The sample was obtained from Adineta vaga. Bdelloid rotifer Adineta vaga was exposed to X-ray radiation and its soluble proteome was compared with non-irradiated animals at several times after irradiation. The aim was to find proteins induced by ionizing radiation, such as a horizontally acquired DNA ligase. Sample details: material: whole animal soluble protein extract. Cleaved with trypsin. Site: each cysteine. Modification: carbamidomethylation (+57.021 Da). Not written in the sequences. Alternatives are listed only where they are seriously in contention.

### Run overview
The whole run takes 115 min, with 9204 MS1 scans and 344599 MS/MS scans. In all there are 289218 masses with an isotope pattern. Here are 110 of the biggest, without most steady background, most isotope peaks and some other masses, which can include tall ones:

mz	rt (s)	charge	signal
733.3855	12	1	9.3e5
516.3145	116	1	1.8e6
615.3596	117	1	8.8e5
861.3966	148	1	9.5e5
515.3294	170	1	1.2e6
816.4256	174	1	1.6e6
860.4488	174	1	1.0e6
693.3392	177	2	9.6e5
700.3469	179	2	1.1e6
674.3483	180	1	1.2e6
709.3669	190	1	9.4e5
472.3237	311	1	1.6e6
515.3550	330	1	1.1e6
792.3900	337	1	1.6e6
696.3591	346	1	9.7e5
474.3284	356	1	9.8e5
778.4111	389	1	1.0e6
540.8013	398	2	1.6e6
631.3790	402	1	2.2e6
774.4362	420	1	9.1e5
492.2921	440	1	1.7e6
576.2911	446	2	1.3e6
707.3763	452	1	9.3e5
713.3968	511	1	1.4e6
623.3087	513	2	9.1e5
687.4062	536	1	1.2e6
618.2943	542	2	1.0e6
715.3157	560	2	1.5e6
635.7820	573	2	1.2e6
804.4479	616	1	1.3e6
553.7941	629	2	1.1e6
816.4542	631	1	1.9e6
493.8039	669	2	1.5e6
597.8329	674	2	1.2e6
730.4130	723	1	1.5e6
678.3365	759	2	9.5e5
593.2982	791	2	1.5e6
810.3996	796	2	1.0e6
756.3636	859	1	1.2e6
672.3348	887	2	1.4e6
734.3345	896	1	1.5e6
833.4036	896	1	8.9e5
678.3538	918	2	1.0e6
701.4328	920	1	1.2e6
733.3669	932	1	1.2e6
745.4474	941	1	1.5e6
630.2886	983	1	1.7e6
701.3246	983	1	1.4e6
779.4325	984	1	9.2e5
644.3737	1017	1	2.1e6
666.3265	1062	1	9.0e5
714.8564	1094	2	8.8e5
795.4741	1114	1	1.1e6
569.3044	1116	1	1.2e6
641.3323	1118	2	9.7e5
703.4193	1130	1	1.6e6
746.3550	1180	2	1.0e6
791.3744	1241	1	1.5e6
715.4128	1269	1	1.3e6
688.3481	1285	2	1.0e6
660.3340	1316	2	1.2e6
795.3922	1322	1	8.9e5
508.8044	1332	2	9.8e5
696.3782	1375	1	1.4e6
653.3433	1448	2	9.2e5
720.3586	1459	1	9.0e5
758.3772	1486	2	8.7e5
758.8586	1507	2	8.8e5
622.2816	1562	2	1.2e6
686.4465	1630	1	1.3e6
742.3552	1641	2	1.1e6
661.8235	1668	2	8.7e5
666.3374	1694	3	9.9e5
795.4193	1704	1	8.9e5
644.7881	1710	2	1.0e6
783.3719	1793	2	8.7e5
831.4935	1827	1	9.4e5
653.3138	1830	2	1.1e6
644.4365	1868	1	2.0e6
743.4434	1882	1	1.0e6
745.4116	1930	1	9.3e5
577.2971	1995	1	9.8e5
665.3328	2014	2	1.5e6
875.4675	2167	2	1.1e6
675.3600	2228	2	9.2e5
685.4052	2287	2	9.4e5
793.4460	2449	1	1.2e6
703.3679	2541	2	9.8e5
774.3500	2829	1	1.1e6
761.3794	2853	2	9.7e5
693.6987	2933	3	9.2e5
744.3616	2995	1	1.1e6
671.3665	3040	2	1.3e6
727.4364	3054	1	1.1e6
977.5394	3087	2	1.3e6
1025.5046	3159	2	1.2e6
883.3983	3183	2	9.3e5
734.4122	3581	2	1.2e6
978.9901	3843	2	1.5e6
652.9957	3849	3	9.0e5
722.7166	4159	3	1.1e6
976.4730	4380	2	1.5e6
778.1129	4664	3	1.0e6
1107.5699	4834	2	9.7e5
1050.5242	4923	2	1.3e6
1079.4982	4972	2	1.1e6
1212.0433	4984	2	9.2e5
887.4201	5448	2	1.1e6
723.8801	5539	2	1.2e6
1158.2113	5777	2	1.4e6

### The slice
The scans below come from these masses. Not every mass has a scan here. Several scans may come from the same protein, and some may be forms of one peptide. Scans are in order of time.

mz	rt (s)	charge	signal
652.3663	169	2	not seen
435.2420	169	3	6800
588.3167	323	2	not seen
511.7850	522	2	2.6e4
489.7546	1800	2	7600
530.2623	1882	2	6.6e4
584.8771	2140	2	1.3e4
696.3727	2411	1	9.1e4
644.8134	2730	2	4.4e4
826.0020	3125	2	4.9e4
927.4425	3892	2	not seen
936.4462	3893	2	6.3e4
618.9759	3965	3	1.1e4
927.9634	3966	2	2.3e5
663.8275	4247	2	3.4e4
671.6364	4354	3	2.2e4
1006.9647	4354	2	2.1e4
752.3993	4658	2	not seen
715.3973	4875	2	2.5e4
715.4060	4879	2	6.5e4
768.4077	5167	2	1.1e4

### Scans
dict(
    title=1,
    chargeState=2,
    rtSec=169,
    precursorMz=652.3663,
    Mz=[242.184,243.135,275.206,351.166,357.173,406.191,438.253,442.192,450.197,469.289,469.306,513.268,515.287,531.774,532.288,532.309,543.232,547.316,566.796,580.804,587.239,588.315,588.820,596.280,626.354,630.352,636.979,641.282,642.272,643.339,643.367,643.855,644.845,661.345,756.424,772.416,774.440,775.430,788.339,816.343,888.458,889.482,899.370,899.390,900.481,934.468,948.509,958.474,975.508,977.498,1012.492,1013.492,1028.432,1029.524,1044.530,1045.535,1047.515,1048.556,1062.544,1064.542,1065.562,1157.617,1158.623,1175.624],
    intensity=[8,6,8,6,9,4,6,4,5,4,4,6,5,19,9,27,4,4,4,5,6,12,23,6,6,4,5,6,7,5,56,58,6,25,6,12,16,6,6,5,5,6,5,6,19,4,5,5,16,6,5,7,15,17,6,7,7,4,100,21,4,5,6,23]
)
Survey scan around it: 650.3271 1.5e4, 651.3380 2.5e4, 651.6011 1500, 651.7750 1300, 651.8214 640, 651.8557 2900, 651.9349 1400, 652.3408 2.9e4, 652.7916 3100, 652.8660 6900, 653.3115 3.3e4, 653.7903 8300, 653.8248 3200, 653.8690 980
Fragment annotation: 275.206 [y2]; 532.309 [y4]; 661.345 [y5]; 774.440 [y6]; 975.508 [y8]; 1062.544 [y9]; 531.774 [y9^2]; 1175.624 [y10]; 588.315 [y10^2]; 242.184 [b2]; 643.367 [b6]; 772.416 [b7]; 900.481 [b8]; 1029.524 [b9]; 1157.617 [b10]; 515.287 [y4-NH3]; 643.339 [y5-H2O]; 756.424 [y6-H2O]; 958.474 [y8-NH3]; 1044.530 [y9-H2O]; 1045.535 [y9-NH3]; 1158.623 [y10-NH3]; 513.268 [b5-NH3]; 626.354 [b6-NH3]; 1012.492 [b9-NH3]; 643.855 [prec-NH3^2]; 243.135 [LE internal]; 357.173 [NLE internal]
Sequences that fit:
- KISSNLEQEKK, near certain, 99%
Source protein: Nucleoside diphosphate kinase-like domain-containing protein (XAT740_LOCUS13641, A0A814HGV0, Adineta ricciae)

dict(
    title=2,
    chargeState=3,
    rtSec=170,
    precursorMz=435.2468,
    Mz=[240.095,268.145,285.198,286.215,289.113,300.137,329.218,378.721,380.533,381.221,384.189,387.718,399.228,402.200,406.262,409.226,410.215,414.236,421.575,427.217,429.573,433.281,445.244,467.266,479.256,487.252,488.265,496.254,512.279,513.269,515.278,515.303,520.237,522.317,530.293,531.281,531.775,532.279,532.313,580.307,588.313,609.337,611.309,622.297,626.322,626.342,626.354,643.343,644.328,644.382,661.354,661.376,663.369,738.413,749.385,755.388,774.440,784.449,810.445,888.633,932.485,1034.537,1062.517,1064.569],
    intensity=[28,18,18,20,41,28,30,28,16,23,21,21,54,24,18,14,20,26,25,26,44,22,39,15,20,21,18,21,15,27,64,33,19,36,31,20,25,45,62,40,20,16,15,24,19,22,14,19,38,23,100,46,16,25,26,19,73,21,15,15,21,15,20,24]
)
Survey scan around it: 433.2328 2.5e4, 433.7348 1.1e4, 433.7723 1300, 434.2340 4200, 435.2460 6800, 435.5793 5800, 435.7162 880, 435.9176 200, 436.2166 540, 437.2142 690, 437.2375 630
The same neutral mass as scan 1, in a different charge state and at about the same time. Shared peaks include scan 1's y4, y5, y6, y9^2 and y10^2.
Fragment annotation: 532.313 [y4]; 661.354 [y5]; 774.440 [y6]; 387.718 [y6^2]; 488.265 [y8^2]; 531.775 [y9^2]; 588.313 [y10^2]; 329.218 [b3]; 530.293 [b5]; 515.278 [y4-NH3]; 643.343 [y5-H2O]; 644.328 [y5-NH3]; 378.721 [y6-H2O^2]; 479.256 [y8-H2O^2]; 399.228 [b4-NH3]; 512.279 [b5-H2O]; 513.269 [b5-NH3]; 626.354 [b6-NH3]; 755.388 [b7-NH3]; 429.573 [prec-NH3^3]; 289.113 [SSN internal]; 402.200 [ISSN internal]
Sequences that fit:
- KISSNLEQEKK, near certain, 98%
Source protein: Nucleoside diphosphate kinase-like domain-containing protein (XAT740_LOCUS13641, A0A814HGV0, Adineta ricciae)

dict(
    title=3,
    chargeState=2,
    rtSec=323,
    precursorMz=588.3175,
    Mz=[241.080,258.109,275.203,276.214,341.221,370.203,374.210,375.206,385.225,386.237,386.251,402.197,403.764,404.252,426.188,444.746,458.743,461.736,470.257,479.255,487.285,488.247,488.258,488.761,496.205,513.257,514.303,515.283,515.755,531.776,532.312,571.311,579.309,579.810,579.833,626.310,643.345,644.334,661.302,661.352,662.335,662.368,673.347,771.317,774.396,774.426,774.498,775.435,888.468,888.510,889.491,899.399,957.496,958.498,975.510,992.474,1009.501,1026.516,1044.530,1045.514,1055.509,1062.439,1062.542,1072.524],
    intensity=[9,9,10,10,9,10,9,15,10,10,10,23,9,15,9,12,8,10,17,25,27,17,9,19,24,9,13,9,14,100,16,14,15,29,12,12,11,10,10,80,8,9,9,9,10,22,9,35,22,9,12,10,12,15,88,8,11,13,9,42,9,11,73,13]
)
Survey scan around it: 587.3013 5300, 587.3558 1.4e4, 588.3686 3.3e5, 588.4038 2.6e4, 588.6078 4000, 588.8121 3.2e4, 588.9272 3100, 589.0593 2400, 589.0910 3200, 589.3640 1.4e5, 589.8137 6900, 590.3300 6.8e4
Compared with scan 1, the neutral mass is about 128.10 Da lighter. Recurring here: that scan's y2, y4, y5, y6, y8, y9 and y9^2. Shifted by that mass: scan 1's b7 to 644.334 (b6 here).
Fragment annotation: 275.203 [y2]; 404.252 [y3]; 532.312 [y4]; 661.352 [y5]; 774.426 [y6]; 888.468 [y7]; 444.746 [y7^2]; 975.510 [y8]; 488.258 [y8^2]; 1062.542 [y9]; 531.776 [y9^2]; 402.197 [b4]; 515.283 [b5]; 644.334 [b6]; 386.237 [y3-H2O]; 514.303 [y4-H2O]; 643.345 [y5-H2O]; 957.496 [y8-H2O]; 958.498 [y8-NH3]; 479.255 [y8-H2O^2]; 1044.530 [y9-H2O]; 1045.514 [y9-NH3]; 626.310 [b6-H2O]; 487.285 [a5]; 579.309 [prec-H2O^2]; 579.810 [prec-NH3^2]; 258.109 [EQ internal]
Sequences that fit:
- ISSNLEQEKK, near certain, 99%
Source protein: Nucleoside diphosphate kinase-like domain-containing protein (XAT740_LOCUS13641, A0A814HGV0, Adineta ricciae)

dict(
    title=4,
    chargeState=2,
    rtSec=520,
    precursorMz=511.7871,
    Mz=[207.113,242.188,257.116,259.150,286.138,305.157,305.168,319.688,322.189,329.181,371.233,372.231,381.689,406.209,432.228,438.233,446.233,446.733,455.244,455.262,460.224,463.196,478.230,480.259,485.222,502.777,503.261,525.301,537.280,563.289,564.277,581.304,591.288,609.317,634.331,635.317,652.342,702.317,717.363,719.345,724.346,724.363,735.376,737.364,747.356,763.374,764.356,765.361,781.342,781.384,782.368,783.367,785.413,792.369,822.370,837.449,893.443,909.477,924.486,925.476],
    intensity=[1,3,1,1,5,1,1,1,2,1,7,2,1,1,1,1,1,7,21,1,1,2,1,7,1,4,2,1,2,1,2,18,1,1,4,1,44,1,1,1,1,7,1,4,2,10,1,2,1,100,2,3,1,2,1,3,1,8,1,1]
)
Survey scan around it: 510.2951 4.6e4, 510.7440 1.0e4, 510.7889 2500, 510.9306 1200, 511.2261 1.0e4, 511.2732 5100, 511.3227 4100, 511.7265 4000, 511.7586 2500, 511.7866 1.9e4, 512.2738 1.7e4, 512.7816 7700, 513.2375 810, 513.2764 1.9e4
Fragment annotation: 322.189 [y2]; 480.259 [y4]; 581.304 [y5]; 652.342 [y6]; 781.384 [y7]; 909.477 [y8]; 455.244 [y8^2]; 242.188 [b2]; 371.233 [b3]; 305.157 [y2-NH3]; 406.209 [y3-NH3]; 563.289 [y5-H2O]; 564.277 [y5-NH3]; 634.331 [y6-H2O]; 635.317 [y6-NH3]; 763.374 [y7-H2O]; 764.356 [y7-NH3]; 446.233 [y8-H2O^2]; 446.733 [y8-NH3^2]; 525.301 [b5-H2O]; 502.777 [prec-H2O^2]; 329.181 [KEA internal]
Sequences that fit:
- IKEATGTFR, near certain, 99%
Source protein: Nucleoside diphosphate kinase-like domain-containing protein (XAT740_LOCUS13641, A0A814HGV0, Adineta ricciae)

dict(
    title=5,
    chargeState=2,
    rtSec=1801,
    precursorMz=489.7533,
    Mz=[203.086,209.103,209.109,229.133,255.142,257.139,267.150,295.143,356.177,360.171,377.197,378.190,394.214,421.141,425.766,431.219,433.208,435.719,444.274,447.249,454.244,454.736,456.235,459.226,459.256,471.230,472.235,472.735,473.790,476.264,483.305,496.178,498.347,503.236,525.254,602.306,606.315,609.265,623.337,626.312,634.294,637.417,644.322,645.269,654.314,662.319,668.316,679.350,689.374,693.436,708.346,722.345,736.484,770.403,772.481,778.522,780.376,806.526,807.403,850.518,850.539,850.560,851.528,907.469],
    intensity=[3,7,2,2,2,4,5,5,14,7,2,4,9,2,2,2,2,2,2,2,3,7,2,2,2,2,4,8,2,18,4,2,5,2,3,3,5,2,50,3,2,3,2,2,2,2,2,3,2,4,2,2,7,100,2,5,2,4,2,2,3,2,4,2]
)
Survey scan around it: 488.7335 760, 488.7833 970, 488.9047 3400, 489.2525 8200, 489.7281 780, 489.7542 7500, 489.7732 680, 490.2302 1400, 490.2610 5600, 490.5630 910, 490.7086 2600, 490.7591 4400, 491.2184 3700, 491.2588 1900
Fragment annotation: 377.197 [y3]; 476.264 [y4]; 623.337 [y5]; 770.403 [y6]; 907.469 [y7]; 209.103 [b2]; 356.177 [b3]; 503.236 [b4]; 602.306 [b5]; 229.133 [y2-NH3]; 360.171 [y3-NH3]; 606.315 [y5-NH3]; 203.086 [MA internal]; 267.150 [FF-CO internal]; 295.143 [FF internal]; 394.214 [FFV internal]; 525.254 [FFVM internal]
Sequences that fit:
- AHFFVMAR, near certain, 99%
Source protein: Nucleoside diphosphate kinase-like domain-containing protein (XAT740_LOCUS13641, A0A814HGV0, Adineta ricciae)

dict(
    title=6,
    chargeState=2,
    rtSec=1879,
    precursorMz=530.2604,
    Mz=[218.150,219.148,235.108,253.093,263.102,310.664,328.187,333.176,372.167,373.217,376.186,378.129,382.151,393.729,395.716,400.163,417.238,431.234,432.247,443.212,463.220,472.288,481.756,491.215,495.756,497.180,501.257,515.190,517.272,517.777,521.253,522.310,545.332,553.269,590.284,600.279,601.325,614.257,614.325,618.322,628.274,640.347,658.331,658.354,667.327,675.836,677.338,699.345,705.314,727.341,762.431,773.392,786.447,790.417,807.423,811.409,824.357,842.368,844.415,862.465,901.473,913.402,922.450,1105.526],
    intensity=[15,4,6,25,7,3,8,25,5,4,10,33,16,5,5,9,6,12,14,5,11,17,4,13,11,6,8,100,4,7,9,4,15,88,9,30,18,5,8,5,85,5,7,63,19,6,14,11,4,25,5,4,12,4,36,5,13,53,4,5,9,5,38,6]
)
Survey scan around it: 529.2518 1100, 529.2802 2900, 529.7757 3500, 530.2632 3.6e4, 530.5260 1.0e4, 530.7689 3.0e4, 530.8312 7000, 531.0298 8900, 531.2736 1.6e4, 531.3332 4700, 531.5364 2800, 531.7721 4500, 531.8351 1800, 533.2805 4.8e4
Fragment annotation: 218.150 [y2]; 333.176 [y3]; 432.247 [y4]; 545.332 [y5]; 807.423 [y7]; 922.450 [y8]; 253.093 [b2]; 400.163 [b3]; 515.190 [b4]; 628.274 [b5]; 727.341 [b6]; 842.368 [b7]; 913.402 [b8]; 382.151 [b3-H2O]; 497.180 [b4-H2O]; 824.357 [b7-H2O]; 372.167 [a3]; 600.279 [a5]; 699.345 [a6]; 521.253 [prec-H2O^2]; 235.108 [DF-CO internal]; 263.102 [DF internal]; 328.187 [DIV internal]; 376.186 [FDI internal]; 378.129 [DFD internal]; 443.212 [DIVD internal]; 491.215 [DFDI internal]
Sequences that fit:
- HDFDIVDAK, near certain, 99%
Source protein: Nucleoside diphosphate kinase-like domain-containing protein (XAT740_LOCUS13641, A0A814HGV0, Adineta ricciae)

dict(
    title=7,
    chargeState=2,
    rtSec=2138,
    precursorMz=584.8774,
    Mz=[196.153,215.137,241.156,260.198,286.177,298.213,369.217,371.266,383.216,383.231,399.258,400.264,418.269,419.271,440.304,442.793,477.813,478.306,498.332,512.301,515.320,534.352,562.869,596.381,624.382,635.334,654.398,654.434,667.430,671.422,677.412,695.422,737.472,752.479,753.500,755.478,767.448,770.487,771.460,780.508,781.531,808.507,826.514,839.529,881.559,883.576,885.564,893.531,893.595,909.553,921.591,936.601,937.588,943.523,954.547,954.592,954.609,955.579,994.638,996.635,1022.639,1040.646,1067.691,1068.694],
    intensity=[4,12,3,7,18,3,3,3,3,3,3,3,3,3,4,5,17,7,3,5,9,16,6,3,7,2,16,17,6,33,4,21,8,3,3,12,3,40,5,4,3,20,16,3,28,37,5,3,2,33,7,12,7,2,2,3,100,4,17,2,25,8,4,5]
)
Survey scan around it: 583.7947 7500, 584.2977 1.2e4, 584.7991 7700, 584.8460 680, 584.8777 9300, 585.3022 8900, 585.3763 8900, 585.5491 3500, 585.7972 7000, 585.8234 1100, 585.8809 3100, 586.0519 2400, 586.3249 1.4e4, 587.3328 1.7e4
Fragment annotation: 260.198 [y2]; 418.269 [y4]; 515.320 [y5]; 671.422 [y6]; 770.487 [y7]; 883.576 [y8]; 954.609 [y9]; 477.813 [y9^2]; 1067.691 [y10]; 534.352 [y10^2]; 215.137 [b2]; 286.177 [b3]; 399.258 [b4]; 498.332 [b5]; 654.434 [b6]; 909.553 [b9]; 1022.639 [b10]; 654.398 [y6-NH3]; 752.479 [y7-H2O]; 936.601 [y9-H2O]; 937.588 [y9-NH3]; 371.266 [a4]; 881.559 [a9]; 994.638 [a10]; 298.213 [LAL internal]; 369.217 [PSAL internal]; 1068.694 [y10+i]
Sequences that fit:
- TLALVRPSALK, near certain, 99%
Source protein: Nucleoside diphosphate kinase-like domain-containing protein (XAT740_LOCUS13641, A0A814HGV0, Adineta ricciae)

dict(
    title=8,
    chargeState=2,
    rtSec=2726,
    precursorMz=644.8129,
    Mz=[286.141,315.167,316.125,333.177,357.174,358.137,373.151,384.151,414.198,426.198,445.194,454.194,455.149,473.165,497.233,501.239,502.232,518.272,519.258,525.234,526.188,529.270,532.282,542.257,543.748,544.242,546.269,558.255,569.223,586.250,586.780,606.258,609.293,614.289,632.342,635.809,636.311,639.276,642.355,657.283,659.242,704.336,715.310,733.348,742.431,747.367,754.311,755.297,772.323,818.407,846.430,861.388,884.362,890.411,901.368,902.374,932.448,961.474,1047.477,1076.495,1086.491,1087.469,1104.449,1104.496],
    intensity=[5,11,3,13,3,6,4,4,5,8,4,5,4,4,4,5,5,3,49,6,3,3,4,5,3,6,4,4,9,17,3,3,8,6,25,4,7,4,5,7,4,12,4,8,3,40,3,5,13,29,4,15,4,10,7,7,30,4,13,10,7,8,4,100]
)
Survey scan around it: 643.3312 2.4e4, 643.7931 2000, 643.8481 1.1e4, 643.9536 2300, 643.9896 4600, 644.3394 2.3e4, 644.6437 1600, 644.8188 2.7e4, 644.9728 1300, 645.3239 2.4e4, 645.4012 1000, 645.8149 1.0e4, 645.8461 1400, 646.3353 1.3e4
Fragment annotation: 333.177 [y3]; 519.258 [y4]; 632.342 [y5]; 747.367 [y6]; 818.407 [y7]; 932.448 [y8]; 1047.477 [y9]; 1104.496 [y10]; 609.293 [y11^2]; 357.174 [b4]; 542.257 [b6]; 657.283 [b7]; 315.167 [y3-H2O]; 502.232 [y4-NH3]; 1086.491 [y10-H2O]; 1087.469 [y10-NH3]; 543.748 [y10-H2O^2]; 544.242 [y10-NH3^2]; 454.194 [b5-NH3]; 525.234 [b6-NH3]; 639.276 [b7-H2O]; 635.809 [prec-H2O^2]; 286.141 [IGD internal]; 358.137 [GDNA internal]; 373.151 [WEG internal]; 414.198 [NADL internal]
Sequences that fit:
- AIGDNADLWEGK, near certain, 99%
Source protein: Phosphatidate phosphatase APP1 catalytic domain-containing protein (EDS130_LOCUS32794, A0A815GMS5, Adineta ricciae)

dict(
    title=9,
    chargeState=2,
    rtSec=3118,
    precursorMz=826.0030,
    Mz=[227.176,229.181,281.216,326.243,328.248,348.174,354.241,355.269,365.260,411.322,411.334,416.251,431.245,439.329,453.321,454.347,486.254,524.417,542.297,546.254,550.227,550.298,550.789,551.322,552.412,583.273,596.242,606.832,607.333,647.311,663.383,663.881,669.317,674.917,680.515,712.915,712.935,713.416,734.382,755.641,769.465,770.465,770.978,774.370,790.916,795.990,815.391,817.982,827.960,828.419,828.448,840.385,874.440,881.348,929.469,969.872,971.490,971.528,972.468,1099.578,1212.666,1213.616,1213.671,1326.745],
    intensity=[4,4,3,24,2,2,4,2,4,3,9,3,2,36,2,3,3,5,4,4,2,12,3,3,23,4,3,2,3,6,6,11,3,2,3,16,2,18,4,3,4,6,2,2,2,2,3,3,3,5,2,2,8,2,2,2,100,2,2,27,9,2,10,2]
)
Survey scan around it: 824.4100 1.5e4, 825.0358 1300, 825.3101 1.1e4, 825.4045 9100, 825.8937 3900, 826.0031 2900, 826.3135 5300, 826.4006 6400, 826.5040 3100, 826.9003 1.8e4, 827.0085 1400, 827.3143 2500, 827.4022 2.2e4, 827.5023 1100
Fragment annotation: no ion series assigned
Sequences that fit: not identified

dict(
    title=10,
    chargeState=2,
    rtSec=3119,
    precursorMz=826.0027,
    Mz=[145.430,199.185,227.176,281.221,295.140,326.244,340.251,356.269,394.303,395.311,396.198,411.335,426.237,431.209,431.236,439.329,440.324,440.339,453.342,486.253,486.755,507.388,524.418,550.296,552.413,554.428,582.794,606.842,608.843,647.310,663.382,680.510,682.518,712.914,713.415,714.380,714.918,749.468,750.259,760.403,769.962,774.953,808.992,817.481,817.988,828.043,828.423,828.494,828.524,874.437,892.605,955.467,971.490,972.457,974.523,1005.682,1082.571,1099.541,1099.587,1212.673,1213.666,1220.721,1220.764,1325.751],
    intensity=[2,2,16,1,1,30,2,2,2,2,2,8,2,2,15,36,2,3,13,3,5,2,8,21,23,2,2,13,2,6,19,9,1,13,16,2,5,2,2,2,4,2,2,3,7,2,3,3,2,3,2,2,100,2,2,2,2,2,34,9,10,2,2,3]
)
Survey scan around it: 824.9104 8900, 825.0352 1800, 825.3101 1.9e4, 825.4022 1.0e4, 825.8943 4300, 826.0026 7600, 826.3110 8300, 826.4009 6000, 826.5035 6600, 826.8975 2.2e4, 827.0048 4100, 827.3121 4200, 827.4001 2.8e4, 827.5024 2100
Fragment annotation: 647.310 [y5]; 760.403 [y6]; 874.437 [y7]; 971.490 [y8]; 486.253 [y8^2]; 1099.587 [y9]; 550.296 [y9^2]; 1212.673 [y10]; 606.842 [y10^2]; 1325.751 [y11]; 663.382 [y11^2]; 712.914 [y12^2]; 227.176 [b2]; 326.244 [b3]; 439.329 [b4]; 552.413 [b5]; 680.510 [b6]; 1082.571 [y9-NH3]; 199.185 [a2]; 411.335 [a4]; 817.481 [prec-NH3^2]; 713.415 [y12^2+i]
Sequences that fit:
- ILVILKPNLT(+27.99)DQQK, long shot, 25%
Source protein: a variant or close relative of Nucleoside diphosphate kinase-like domain-containing protein (XAT740_LOCUS13641, A0A814HGV0, Adineta ricciae), if the peptide is right

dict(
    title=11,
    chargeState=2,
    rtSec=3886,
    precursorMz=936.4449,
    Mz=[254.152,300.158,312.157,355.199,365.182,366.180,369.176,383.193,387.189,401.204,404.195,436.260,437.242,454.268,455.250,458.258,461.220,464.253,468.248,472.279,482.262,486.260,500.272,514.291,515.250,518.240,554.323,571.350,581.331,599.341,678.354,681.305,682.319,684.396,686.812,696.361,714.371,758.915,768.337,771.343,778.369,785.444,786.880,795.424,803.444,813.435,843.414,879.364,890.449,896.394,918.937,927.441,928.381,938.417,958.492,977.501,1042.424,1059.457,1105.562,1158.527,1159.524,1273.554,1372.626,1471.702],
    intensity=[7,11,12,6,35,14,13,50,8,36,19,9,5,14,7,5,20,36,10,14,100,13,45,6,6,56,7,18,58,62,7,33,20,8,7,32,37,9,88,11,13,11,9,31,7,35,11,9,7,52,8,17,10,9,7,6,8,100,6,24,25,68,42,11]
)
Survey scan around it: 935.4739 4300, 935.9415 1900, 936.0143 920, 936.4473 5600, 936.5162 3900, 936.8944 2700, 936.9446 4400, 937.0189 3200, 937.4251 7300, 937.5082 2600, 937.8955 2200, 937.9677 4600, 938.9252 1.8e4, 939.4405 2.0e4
Fragment annotation: 404.195 [y3]; 461.220 [y4]; 518.240 [y5]; 681.305 [y6]; 768.337 [y7]; 896.394 [y8]; 1059.457 [y9]; 1158.527 [y10]; 1273.554 [y11]; 1372.626 [y12]; 686.812 [y12^2]; 1471.702 [y13]; 786.880 [y14^2]; 843.414 [y15^2]; 300.158 [b3]; 401.204 [b4]; 500.272 [b5]; 599.341 [b6]; 714.371 [b7]; 813.435 [b8]; 879.364 [y8-NH3]; 1042.424 [y9-NH3]; 778.369 [y14-NH3^2]; 383.193 [b4-H2O]; 482.262 [b5-H2O]; 581.331 [b6-H2O]; 696.361 [b7-H2O]; 795.424 [b8-H2O]; 958.492 [b9-H2O]; 472.279 [a5]; 571.350 [a6]; 785.444 [a8]; 927.441 [prec-H2O^2]; 1159.524 [y10+i]
Sequences that fit:
- EGLTVVDVYQSYGGPCK, near certain, 99%
Source protein: a variant or close relative of Nucleoside diphosphate kinase-like domain-containing protein (XAT740_LOCUS13641, A0A814HGV0, Adineta ricciae)

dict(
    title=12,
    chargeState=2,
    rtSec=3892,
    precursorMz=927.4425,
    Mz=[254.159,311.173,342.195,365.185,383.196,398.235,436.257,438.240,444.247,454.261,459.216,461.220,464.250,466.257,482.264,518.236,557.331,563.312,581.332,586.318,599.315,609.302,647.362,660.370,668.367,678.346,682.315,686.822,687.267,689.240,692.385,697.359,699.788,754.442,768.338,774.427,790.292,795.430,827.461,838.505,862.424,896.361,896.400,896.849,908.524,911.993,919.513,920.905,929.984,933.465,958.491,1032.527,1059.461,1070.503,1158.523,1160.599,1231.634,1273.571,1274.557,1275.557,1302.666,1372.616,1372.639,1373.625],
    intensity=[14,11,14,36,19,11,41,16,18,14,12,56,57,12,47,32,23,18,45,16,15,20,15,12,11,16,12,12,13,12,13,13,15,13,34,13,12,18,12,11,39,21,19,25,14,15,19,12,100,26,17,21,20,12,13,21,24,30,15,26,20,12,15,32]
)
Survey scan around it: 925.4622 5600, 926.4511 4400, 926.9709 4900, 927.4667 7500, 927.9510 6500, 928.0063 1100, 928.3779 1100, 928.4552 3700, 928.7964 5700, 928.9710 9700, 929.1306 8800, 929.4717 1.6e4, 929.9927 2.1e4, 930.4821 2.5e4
Relative to scan 11, the neutral mass is about 18.00 Da lighter. The peaks in common include that scan's y5, y7, y8, y9, y10, y11, y12 and y12^2. Shifted by that mass: scan 11's b4 to 383.196, b5 to 482.264, b6 to 581.332, b8 to 795.430.
Fragment annotation: 461.220 [y4]; 518.236 [y5]; 768.338 [y7]; 896.400 [y8]; 1059.461 [y9]; 1158.523 [y10]; 1273.571 [y11]; 1372.616 [y12]; 686.822 [y12^2]; 383.196 [b4]; 482.264 [b5]; 581.332 [b6]; 795.430 [b8]; 958.491 [b9]; 365.185 [b4-H2O]; 464.250 [b5-H2O]; 563.312 [b6-H2O]; 678.346 [b7-H2O]
Sequences that fit:
- (-18.01)-EGLTVVDVYQSYGGPCK, likely, 75%
Source protein: a variant or close relative of Nucleoside diphosphate kinase-like domain-containing protein (XAT740_LOCUS13641, A0A814HGV0, Adineta ricciae), if the peptide is right

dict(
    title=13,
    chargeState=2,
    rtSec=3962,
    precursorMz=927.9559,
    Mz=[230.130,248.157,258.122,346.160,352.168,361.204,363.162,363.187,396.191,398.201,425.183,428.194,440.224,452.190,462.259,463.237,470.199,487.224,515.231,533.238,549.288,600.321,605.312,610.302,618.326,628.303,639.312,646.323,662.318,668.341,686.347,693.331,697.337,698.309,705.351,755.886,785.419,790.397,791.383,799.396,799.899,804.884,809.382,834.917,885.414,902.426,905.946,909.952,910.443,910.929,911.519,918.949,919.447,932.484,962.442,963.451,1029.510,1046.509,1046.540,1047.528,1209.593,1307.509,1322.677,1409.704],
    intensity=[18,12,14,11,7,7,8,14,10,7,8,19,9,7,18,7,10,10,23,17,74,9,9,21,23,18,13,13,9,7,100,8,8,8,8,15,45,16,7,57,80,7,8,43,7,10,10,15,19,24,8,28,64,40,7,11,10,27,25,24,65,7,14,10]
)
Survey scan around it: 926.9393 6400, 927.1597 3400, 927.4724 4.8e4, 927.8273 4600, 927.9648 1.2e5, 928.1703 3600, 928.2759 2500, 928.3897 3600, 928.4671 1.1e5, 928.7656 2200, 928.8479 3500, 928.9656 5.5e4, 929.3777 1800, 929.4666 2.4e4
Fragment annotation: 248.157 [y2]; 363.187 [y3]; 462.259 [y4]; 549.288 [y5]; 686.347 [y6]; 785.419 [y7]; 932.484 [y8]; 1046.540 [y9]; 1209.593 [y10]; 1322.677 [y11]; 1409.704 [y12]; 705.351 [y12^2]; 755.886 [y13^2]; 799.396 [y14^2]; 834.917 [y15^2]; 258.122 [b2]; 533.238 [b5]; 646.323 [b6]; 809.382 [b7]; 697.337 [b12^2]; 346.160 [y3-NH3]; 668.341 [y6-H2O]; 1029.510 [y9-NH3]; 790.397 [y14-H2O^2]; 428.194 [b4-H2O]; 515.231 [b5-H2O]; 628.303 [b6-H2O]; 791.383 [b7-H2O]; 230.130 [a2]; 618.326 [a6]; 918.949 [prec-H2O^2]; 919.447 [prec-NH3^2]; 425.183 [YNF internal]; 799.899 [y14^2+i]
Sequences that fit:
- WASTSIYNFVHSVDTK, near certain, 99%
Source protein: Phosphatidate phosphatase APP1 catalytic domain-containing protein (EDS130_LOCUS32794, A0A815GMS5, Adineta ricciae)

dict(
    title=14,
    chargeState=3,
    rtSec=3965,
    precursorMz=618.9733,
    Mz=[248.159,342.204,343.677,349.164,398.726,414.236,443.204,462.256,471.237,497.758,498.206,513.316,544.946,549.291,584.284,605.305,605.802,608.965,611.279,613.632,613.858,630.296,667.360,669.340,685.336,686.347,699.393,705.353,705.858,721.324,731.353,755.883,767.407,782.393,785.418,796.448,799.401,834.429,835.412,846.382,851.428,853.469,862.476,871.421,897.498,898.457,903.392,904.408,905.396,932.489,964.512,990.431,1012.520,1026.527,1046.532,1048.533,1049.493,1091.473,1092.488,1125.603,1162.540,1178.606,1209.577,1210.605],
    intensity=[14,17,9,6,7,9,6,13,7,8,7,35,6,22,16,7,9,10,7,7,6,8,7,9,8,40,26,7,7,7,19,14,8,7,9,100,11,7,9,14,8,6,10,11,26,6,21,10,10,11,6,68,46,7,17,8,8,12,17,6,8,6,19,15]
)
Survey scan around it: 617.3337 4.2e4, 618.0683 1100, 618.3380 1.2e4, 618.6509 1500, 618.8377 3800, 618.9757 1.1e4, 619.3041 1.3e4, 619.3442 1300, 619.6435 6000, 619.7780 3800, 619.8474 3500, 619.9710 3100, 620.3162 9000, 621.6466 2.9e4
The same neutral mass as scan 13, at another charge and at about the same time. The peaks in common include scan 13's y6, y7, y8, y9, y10, y12^2, y13^2 and y14^2.
Fragment annotation: 248.159 [y2]; 462.256 [y4]; 549.291 [y5]; 686.347 [y6]; 343.677 [y6^2]; 785.418 [y7]; 932.489 [y8]; 1046.532 [y9]; 1209.577 [y10]; 605.305 [y10^2]; 705.353 [y12^2]; 755.883 [y13^2]; 799.401 [y14^2]; 767.407 [y7-H2O]; 846.382 [b15-NH3^2]; 471.237 [FVHS internal]; 605.802 [y10^2+i]; 705.858 [y12^2+i]
Sequences that fit:
- WASTSIYNFVHSVDTK, near certain, 99%
Source protein: Phosphatidate phosphatase APP1 catalytic domain-containing protein (EDS130_LOCUS32794, A0A815GMS5, Adineta ricciae)

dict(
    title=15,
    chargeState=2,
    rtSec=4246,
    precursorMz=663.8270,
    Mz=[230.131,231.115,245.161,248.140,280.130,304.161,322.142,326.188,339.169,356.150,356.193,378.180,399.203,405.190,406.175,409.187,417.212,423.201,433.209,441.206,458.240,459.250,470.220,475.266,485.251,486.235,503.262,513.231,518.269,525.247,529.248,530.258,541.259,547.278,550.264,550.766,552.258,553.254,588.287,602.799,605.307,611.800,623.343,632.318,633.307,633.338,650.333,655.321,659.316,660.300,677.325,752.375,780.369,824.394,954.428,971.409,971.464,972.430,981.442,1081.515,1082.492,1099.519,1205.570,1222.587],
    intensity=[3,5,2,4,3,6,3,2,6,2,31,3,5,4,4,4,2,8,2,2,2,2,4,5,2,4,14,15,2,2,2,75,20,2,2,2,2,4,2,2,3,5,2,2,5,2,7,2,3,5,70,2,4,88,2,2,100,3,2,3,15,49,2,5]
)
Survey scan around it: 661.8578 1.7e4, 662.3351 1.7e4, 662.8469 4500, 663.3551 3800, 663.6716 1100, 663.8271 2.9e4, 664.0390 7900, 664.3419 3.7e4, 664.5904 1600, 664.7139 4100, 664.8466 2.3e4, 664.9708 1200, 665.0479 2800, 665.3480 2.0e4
Fragment annotation: 304.161 [y2]; 530.258 [y4]; 677.325 [y5]; 339.169 [y5^2]; 824.394 [y6]; 971.464 [y7]; 486.235 [y7^2]; 1099.519 [y8]; 550.264 [y8^2]; 356.193 [b3]; 503.262 [b4]; 650.333 [b5]; 513.231 [y4-NH3]; 659.316 [y5-H2O]; 660.300 [y5-NH3]; 954.428 [y7-NH3]; 1081.515 [y8-H2O]; 1082.492 [y8-NH3]; 541.259 [y8-H2O^2]; 485.251 [b4-H2O]; 632.318 [b5-H2O]; 633.307 [b5-NH3]; 780.369 [b6-NH3]; 475.266 [a4]; 655.321 [prec-NH3^2]; 423.201 [QFF internal]; 550.766 [y8^2+i]
Sequences that fit:
- NLQFFFPEER, near certain, 99%
Source protein: Nucleoside diphosphate kinase-like domain-containing protein (XAT740_LOCUS13641, A0A814HGV0, Adineta ricciae)

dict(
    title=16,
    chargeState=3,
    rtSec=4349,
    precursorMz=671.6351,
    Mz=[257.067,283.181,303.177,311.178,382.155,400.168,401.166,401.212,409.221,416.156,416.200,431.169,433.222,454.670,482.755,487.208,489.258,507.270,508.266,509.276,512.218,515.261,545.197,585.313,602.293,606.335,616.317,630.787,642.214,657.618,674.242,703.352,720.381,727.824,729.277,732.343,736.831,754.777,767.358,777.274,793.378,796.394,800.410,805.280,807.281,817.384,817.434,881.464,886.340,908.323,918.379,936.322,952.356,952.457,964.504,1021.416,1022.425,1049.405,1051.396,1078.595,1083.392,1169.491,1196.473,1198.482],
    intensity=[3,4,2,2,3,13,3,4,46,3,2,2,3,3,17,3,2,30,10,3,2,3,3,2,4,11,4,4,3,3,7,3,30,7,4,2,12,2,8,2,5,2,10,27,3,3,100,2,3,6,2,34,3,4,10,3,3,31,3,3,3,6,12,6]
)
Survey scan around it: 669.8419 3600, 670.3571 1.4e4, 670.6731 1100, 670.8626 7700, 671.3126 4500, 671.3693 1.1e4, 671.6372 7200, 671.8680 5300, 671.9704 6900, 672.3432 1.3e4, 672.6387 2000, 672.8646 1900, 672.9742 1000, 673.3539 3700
Fragment annotation: 303.177 [y2]; 507.270 [y4]; 606.335 [y5]; 720.381 [y6]; 817.434 [y7]; 409.221 [y7^2]; 964.504 [y8]; 482.755 [y8^2]; 416.156 [b3]; 545.197 [b4]; 674.242 [b5]; 805.280 [b6]; 936.322 [b7]; 1049.405 [b8]; 1196.473 [b9]; 433.222 [y3-NH3]; 489.258 [y4-H2O]; 703.352 [y6-NH3]; 800.410 [y7-NH3]; 908.323 [a7]; 1021.416 [a8]; 515.261 [PNVGF internal]; 1022.425 [a8+i]
Sequences that fit:
- YDHEEMMLFPNVGFQR, near certain, 99%
Source protein: Phosphatidate phosphatase APP1 catalytic domain-containing protein (EDS130_LOCUS32794, A0A815GMS5, Adineta ricciae)

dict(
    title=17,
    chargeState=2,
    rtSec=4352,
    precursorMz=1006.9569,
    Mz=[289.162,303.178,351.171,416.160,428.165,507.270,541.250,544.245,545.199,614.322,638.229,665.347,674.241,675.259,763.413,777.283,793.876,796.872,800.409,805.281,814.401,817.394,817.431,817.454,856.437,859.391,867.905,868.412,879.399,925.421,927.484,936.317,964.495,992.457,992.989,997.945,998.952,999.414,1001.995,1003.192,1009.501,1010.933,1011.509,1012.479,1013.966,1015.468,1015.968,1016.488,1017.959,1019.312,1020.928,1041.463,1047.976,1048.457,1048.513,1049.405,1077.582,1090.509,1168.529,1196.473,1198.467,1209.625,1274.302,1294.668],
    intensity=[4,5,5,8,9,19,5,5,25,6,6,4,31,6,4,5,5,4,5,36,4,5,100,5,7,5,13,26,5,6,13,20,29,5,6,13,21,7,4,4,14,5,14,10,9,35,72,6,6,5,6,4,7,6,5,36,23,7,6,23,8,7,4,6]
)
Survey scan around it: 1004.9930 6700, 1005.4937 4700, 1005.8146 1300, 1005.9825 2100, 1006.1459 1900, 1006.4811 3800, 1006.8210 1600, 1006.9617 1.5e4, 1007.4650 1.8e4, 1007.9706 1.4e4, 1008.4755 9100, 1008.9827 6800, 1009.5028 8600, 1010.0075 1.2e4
The same neutral mass as scan 16, in a different charge state and at about the same time. Shared peaks include scan 16's b6, b7, b8, b9, y2, y4, y7 and y8.
Fragment annotation: 303.178 [y2]; 507.270 [y4]; 817.431 [y7]; 964.495 [y8]; 1077.582 [y9]; 867.905 [y14^2]; 925.421 [y15^2]; 416.160 [b3]; 545.199 [b4]; 674.241 [b5]; 805.281 [b6]; 936.317 [b7]; 1049.405 [b8]; 1196.473 [b9]; 800.409 [y7-NH3]; 859.391 [y14-NH3^2]; 777.283 [a6]; 997.945 [prec-H2O^2]; 868.412 [y14^2+i]
Sequences that fit:
- YDHEEMMLFPNVGFQR, near certain, 99%
Source protein: Phosphatidate phosphatase APP1 catalytic domain-containing protein (EDS130_LOCUS32794, A0A815GMS5, Adineta ricciae)

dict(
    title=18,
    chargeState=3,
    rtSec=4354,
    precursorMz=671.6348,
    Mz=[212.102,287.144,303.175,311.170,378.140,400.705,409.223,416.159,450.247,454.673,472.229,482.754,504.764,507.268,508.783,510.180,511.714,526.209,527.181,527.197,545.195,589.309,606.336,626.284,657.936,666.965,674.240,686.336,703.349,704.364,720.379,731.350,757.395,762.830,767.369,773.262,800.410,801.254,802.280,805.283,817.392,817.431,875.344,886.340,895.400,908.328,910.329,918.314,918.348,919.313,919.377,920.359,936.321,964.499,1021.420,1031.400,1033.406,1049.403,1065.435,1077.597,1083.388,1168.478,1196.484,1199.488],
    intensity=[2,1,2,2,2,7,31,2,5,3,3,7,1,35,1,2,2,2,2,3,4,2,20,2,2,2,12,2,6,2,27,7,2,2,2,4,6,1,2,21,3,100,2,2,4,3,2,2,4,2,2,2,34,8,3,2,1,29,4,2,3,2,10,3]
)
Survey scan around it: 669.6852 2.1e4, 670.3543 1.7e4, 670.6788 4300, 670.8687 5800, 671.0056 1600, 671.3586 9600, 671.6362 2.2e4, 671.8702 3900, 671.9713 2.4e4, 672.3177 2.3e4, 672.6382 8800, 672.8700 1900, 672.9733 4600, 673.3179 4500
The same precursor as scan 16 and at about the same time. The peaks in common include scan 16's y2, y4, y5, y6, y7, y7^2, y8 and y8^2.
Fragment annotation: 303.175 [y2]; 450.247 [y3]; 507.268 [y4]; 606.336 [y5]; 720.379 [y6]; 817.431 [y7]; 409.223 [y7^2]; 964.499 [y8]; 482.754 [y8^2]; 1077.597 [y9]; 416.159 [b3]; 545.195 [b4]; 674.240 [b5]; 805.283 [b6]; 936.321 [b7]; 1049.403 [b8]; 1196.484 [b9]; 589.309 [y5-NH3]; 703.349 [y6-NH3]; 800.410 [y7-NH3]; 400.705 [y7-NH3^2]; 527.181 [b4-H2O]; 918.314 [b7-H2O]; 1031.400 [b8-H2O]; 908.328 [a7]; 1168.478 [a9]; 212.102 [PN internal]; 311.170 [PNV internal]
Sequences that fit:
- YDHEEMMLFPNVGFQR, near certain, 99%
Source protein: Phosphatidate phosphatase APP1 catalytic domain-containing protein (EDS130_LOCUS32794, A0A815GMS5, Adineta ricciae)

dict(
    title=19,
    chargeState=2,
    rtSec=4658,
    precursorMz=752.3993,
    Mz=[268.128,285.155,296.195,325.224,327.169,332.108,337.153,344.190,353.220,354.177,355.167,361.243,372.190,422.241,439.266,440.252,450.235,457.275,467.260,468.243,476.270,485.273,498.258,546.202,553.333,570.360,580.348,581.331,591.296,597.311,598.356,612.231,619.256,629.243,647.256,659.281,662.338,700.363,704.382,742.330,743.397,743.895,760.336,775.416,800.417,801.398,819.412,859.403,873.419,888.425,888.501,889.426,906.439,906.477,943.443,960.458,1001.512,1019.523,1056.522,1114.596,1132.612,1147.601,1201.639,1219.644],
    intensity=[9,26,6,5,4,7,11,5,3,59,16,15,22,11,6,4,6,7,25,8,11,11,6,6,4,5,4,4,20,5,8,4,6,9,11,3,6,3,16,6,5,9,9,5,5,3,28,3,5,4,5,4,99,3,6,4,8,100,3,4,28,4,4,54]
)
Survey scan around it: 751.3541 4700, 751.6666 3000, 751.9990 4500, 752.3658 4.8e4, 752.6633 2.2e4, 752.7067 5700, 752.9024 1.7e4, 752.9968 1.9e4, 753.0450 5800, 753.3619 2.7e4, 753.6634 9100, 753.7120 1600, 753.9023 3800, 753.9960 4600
Fragment annotation: no ion series assigned
Sequences that fit: no confident match

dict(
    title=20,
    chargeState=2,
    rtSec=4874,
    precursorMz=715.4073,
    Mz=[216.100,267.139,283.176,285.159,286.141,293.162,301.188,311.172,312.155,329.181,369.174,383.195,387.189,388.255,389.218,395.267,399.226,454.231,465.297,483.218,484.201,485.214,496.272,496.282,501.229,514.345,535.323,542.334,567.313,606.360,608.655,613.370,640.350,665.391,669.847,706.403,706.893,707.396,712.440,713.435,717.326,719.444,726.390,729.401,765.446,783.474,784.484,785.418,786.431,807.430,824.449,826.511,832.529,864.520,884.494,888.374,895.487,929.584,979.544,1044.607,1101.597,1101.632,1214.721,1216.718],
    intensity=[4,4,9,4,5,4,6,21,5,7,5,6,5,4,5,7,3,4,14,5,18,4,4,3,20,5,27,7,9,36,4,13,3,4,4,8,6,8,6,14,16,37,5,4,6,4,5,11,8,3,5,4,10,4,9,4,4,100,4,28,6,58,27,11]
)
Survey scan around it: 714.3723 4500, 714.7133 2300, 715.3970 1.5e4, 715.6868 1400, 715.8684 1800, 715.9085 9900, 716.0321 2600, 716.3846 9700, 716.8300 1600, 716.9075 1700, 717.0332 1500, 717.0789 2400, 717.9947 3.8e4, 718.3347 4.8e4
Fragment annotation: 388.255 [y4]; 535.323 [y5]; 606.360 [y6]; 719.444 [y7]; 832.529 [y8]; 929.584 [y9]; 465.297 [y9^2]; 1044.607 [y10]; 1101.632 [y11]; 1214.721 [y12]; 216.100 [b2]; 329.181 [b3]; 501.229 [b5]; 824.449 [b8]; 895.487 [b9]; 311.172 [b3-H2O]; 312.155 [b3-NH3]; 369.174 [b4-NH3]; 483.218 [b5-H2O]; 484.201 [b5-NH3]; 807.430 [b8-NH3]; 301.188 [a3]; 706.403 [prec-H2O^2]; 706.893 [prec-NH3^2]; 286.141 [LGD internal]; 383.195 [LGDP internal]; 387.189 [TLGD internal]; 389.218 [AFAV internal]; 395.267 [PLLA internal]; 542.334 [PLLAF internal]; 613.370 [PLLAFA internal]; 707.396 [prec-NH3^2+i]
Sequences that fit:
- NTLGDPLLAFAVAK, near certain, 99%
Source protein: a variant or close relative of Nucleoside diphosphate kinase-like domain-containing protein (XAT740_LOCUS13641, A0A814HGV0, Adineta ricciae)

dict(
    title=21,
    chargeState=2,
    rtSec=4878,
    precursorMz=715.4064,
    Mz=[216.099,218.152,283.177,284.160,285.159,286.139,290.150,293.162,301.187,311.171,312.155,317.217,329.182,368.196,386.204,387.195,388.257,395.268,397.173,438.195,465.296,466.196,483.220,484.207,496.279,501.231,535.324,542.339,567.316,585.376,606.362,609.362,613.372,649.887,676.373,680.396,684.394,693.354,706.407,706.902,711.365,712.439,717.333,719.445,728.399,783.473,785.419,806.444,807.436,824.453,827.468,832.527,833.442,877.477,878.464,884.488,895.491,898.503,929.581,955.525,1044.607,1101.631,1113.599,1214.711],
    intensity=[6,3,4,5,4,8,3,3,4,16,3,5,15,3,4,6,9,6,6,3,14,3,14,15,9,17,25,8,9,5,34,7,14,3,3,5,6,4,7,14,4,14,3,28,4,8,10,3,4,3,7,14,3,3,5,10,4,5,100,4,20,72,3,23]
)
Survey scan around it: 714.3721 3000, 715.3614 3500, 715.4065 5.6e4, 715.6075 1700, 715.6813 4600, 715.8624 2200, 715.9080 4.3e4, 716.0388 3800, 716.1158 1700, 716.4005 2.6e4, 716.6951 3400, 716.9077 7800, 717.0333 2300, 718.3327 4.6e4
Same precursor as scan 20 and at about the same time. Recurring here: that scan's y6, y7, y8, y9, y9^2, y10, y11 and y12.
Fragment annotation: 218.152 [y2]; 317.217 [y3]; 388.257 [y4]; 535.324 [y5]; 606.362 [y6]; 719.445 [y7]; 832.527 [y8]; 929.581 [y9]; 465.296 [y9^2]; 1044.607 [y10]; 1101.631 [y11]; 1214.711 [y12]; 216.099 [b2]; 329.182 [b3]; 386.204 [b4]; 501.231 [b5]; 711.365 [b7]; 824.453 [b8]; 895.491 [b9]; 1113.599 [b11]; 311.171 [b3-H2O]; 312.155 [b3-NH3]; 368.196 [b4-H2O]; 483.220 [b5-H2O]; 484.207 [b5-NH3]; 693.354 [b7-H2O]; 806.444 [b8-H2O]; 807.436 [b8-NH3]; 877.477 [b9-H2O]; 878.464 [b9-NH3]; 301.187 [a3]; 706.407 [prec-H2O^2]; 706.902 [prec-NH3^2]; 286.139 [LGD internal]; 290.150 [AFA internal]; 395.268 [PLLA internal]; 613.372 [PLLAFA internal]
Sequences that fit:
- NTLGDPLLAFAVAK, near certain, 99%
Source protein: a variant or close relative of Nucleoside diphosphate kinase-like domain-containing protein (XAT740_LOCUS13641, A0A814HGV0, Adineta ricciae)

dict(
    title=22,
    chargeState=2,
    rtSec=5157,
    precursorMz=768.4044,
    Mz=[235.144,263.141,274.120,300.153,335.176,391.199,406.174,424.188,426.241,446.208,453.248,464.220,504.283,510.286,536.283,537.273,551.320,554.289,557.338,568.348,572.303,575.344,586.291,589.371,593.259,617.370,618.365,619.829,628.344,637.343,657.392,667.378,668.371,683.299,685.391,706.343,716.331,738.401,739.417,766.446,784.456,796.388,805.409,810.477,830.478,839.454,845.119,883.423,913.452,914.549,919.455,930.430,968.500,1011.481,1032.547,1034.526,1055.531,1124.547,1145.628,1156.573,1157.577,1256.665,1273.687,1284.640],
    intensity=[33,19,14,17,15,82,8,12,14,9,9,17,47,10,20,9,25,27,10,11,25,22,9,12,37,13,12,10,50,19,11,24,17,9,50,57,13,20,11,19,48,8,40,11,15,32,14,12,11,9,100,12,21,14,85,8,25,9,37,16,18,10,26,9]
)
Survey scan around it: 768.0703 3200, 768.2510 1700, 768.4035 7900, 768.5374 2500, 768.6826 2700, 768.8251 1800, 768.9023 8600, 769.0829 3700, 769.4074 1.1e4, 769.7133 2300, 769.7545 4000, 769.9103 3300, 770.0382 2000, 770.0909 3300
Fragment annotation: 335.176 [y3]; 464.220 [y4]; 593.259 [y5]; 706.343 [y6]; 805.409 [y7]; 919.455 [y8]; 1032.547 [y9]; 1145.628 [y10]; 1273.687 [y11]; 637.343 [y11^2]; 263.141 [b2]; 391.199 [b3]; 504.283 [b4]; 617.370 [b5]; 830.478 [b7]; 446.208 [y4-H2O]; 1256.665 [y11-NH3]; 628.344 [y11-H2O^2]; 235.144 [a2]; 589.371 [a5]
Sequences that fit:
- YVQLLNVIEEMGK, very likely, 90%
Source protein: Cyclin-dependent kinase 2-associated protein (XAT740_LOCUS25932, A0A814ZQM3, Adineta ricciae)

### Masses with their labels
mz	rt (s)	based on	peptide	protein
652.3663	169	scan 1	KISSNLEQEKK	Nucleoside diphosphate kinase-like domain-containing protein (A0A814HGV0)
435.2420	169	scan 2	KISSNLEQEKK	Nucleoside diphosphate kinase-like domain-containing protein (A0A814HGV0)
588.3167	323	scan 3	ISSNLEQEKK	Nucleoside diphosphate kinase-like domain-containing protein (A0A814HGV0)
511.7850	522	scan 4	IKEATGTFR	Nucleoside diphosphate kinase-like domain-containing protein (A0A814HGV0)
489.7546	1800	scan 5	AHFFVMAR	Nucleoside diphosphate kinase-like domain-containing protein (A0A814HGV0)
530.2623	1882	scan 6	HDFDIVDAK	Nucleoside diphosphate kinase-like domain-containing protein (A0A814HGV0)
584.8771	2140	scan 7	TLALVRPSALK	Nucleoside diphosphate kinase-like domain-containing protein (A0A814HGV0)
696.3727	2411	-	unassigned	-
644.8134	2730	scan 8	AIGDNADLWEGK	Phosphatidate phosphatase APP1 catalytic domain-containing protein (A0A815GMS5)
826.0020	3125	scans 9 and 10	ILVILKPNLT(+27.99)DQQK (only a guess)	a variant or close relative of Nucleoside diphosphate kinase-like domain-containing protein (A0A814HGV0), if the peptide is right
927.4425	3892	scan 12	(-18.01)-EGLTVVDVYQSYGGPCK (uncertain)	a variant or close relative of Nucleoside diphosphate kinase-like domain-containing protein (A0A814HGV0), if the peptide is right
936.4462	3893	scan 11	EGLTVVDVYQSYGGPCK	a variant or close relative of Nucleoside diphosphate kinase-like domain-containing protein (A0A814HGV0)
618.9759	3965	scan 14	WASTSIYNFVHSVDTK	Phosphatidate phosphatase APP1 catalytic domain-containing protein (A0A815GMS5)
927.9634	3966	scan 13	WASTSIYNFVHSVDTK	Phosphatidate phosphatase APP1 catalytic domain-containing protein (A0A815GMS5)
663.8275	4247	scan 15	NLQFFFPEER	Nucleoside diphosphate kinase-like domain-containing protein (A0A814HGV0)
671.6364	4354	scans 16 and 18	YDHEEMMLFPNVGFQR	Phosphatidate phosphatase APP1 catalytic domain-containing protein (A0A815GMS5)
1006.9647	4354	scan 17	YDHEEMMLFPNVGFQR	Phosphatidate phosphatase APP1 catalytic domain-containing protein (A0A815GMS5)
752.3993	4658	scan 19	unassigned	-
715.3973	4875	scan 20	NTLGDPLLAFAVAK	a variant or close relative of Nucleoside diphosphate kinase-like domain-containing protein (A0A814HGV0)
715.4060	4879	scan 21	NTLGDPLLAFAVAK	a variant or close relative of Nucleoside diphosphate kinase-like domain-containing protein (A0A814HGV0)
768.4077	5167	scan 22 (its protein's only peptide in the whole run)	YVQLLNVIEEMGK	Cyclin-dependent kinase 2-associated protein (A0A814ZQM3) (rests on one peptide)

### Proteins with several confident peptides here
- Scans 1, 2, 3, 4, 5, 6, 7, 11, 15, 20 and 21: 9 peptides of Nucleoside diphosphate kinase-like domain-containing protein (XAT740_LOCUS13641, A0A814HGV0, Adineta ricciae) or of its close relatives. Scans 10 and 12 may belong here too.
- Scans 8, 13, 14, 16, 17 and 18: 3 peptides of Phosphatidate phosphatase APP1 catalytic domain-containing protein (EDS130_LOCUS32794, A0A815GMS5, Adineta ricciae). These scans cover residues 47-62, 179-190 and 285-300 of its 410 residues.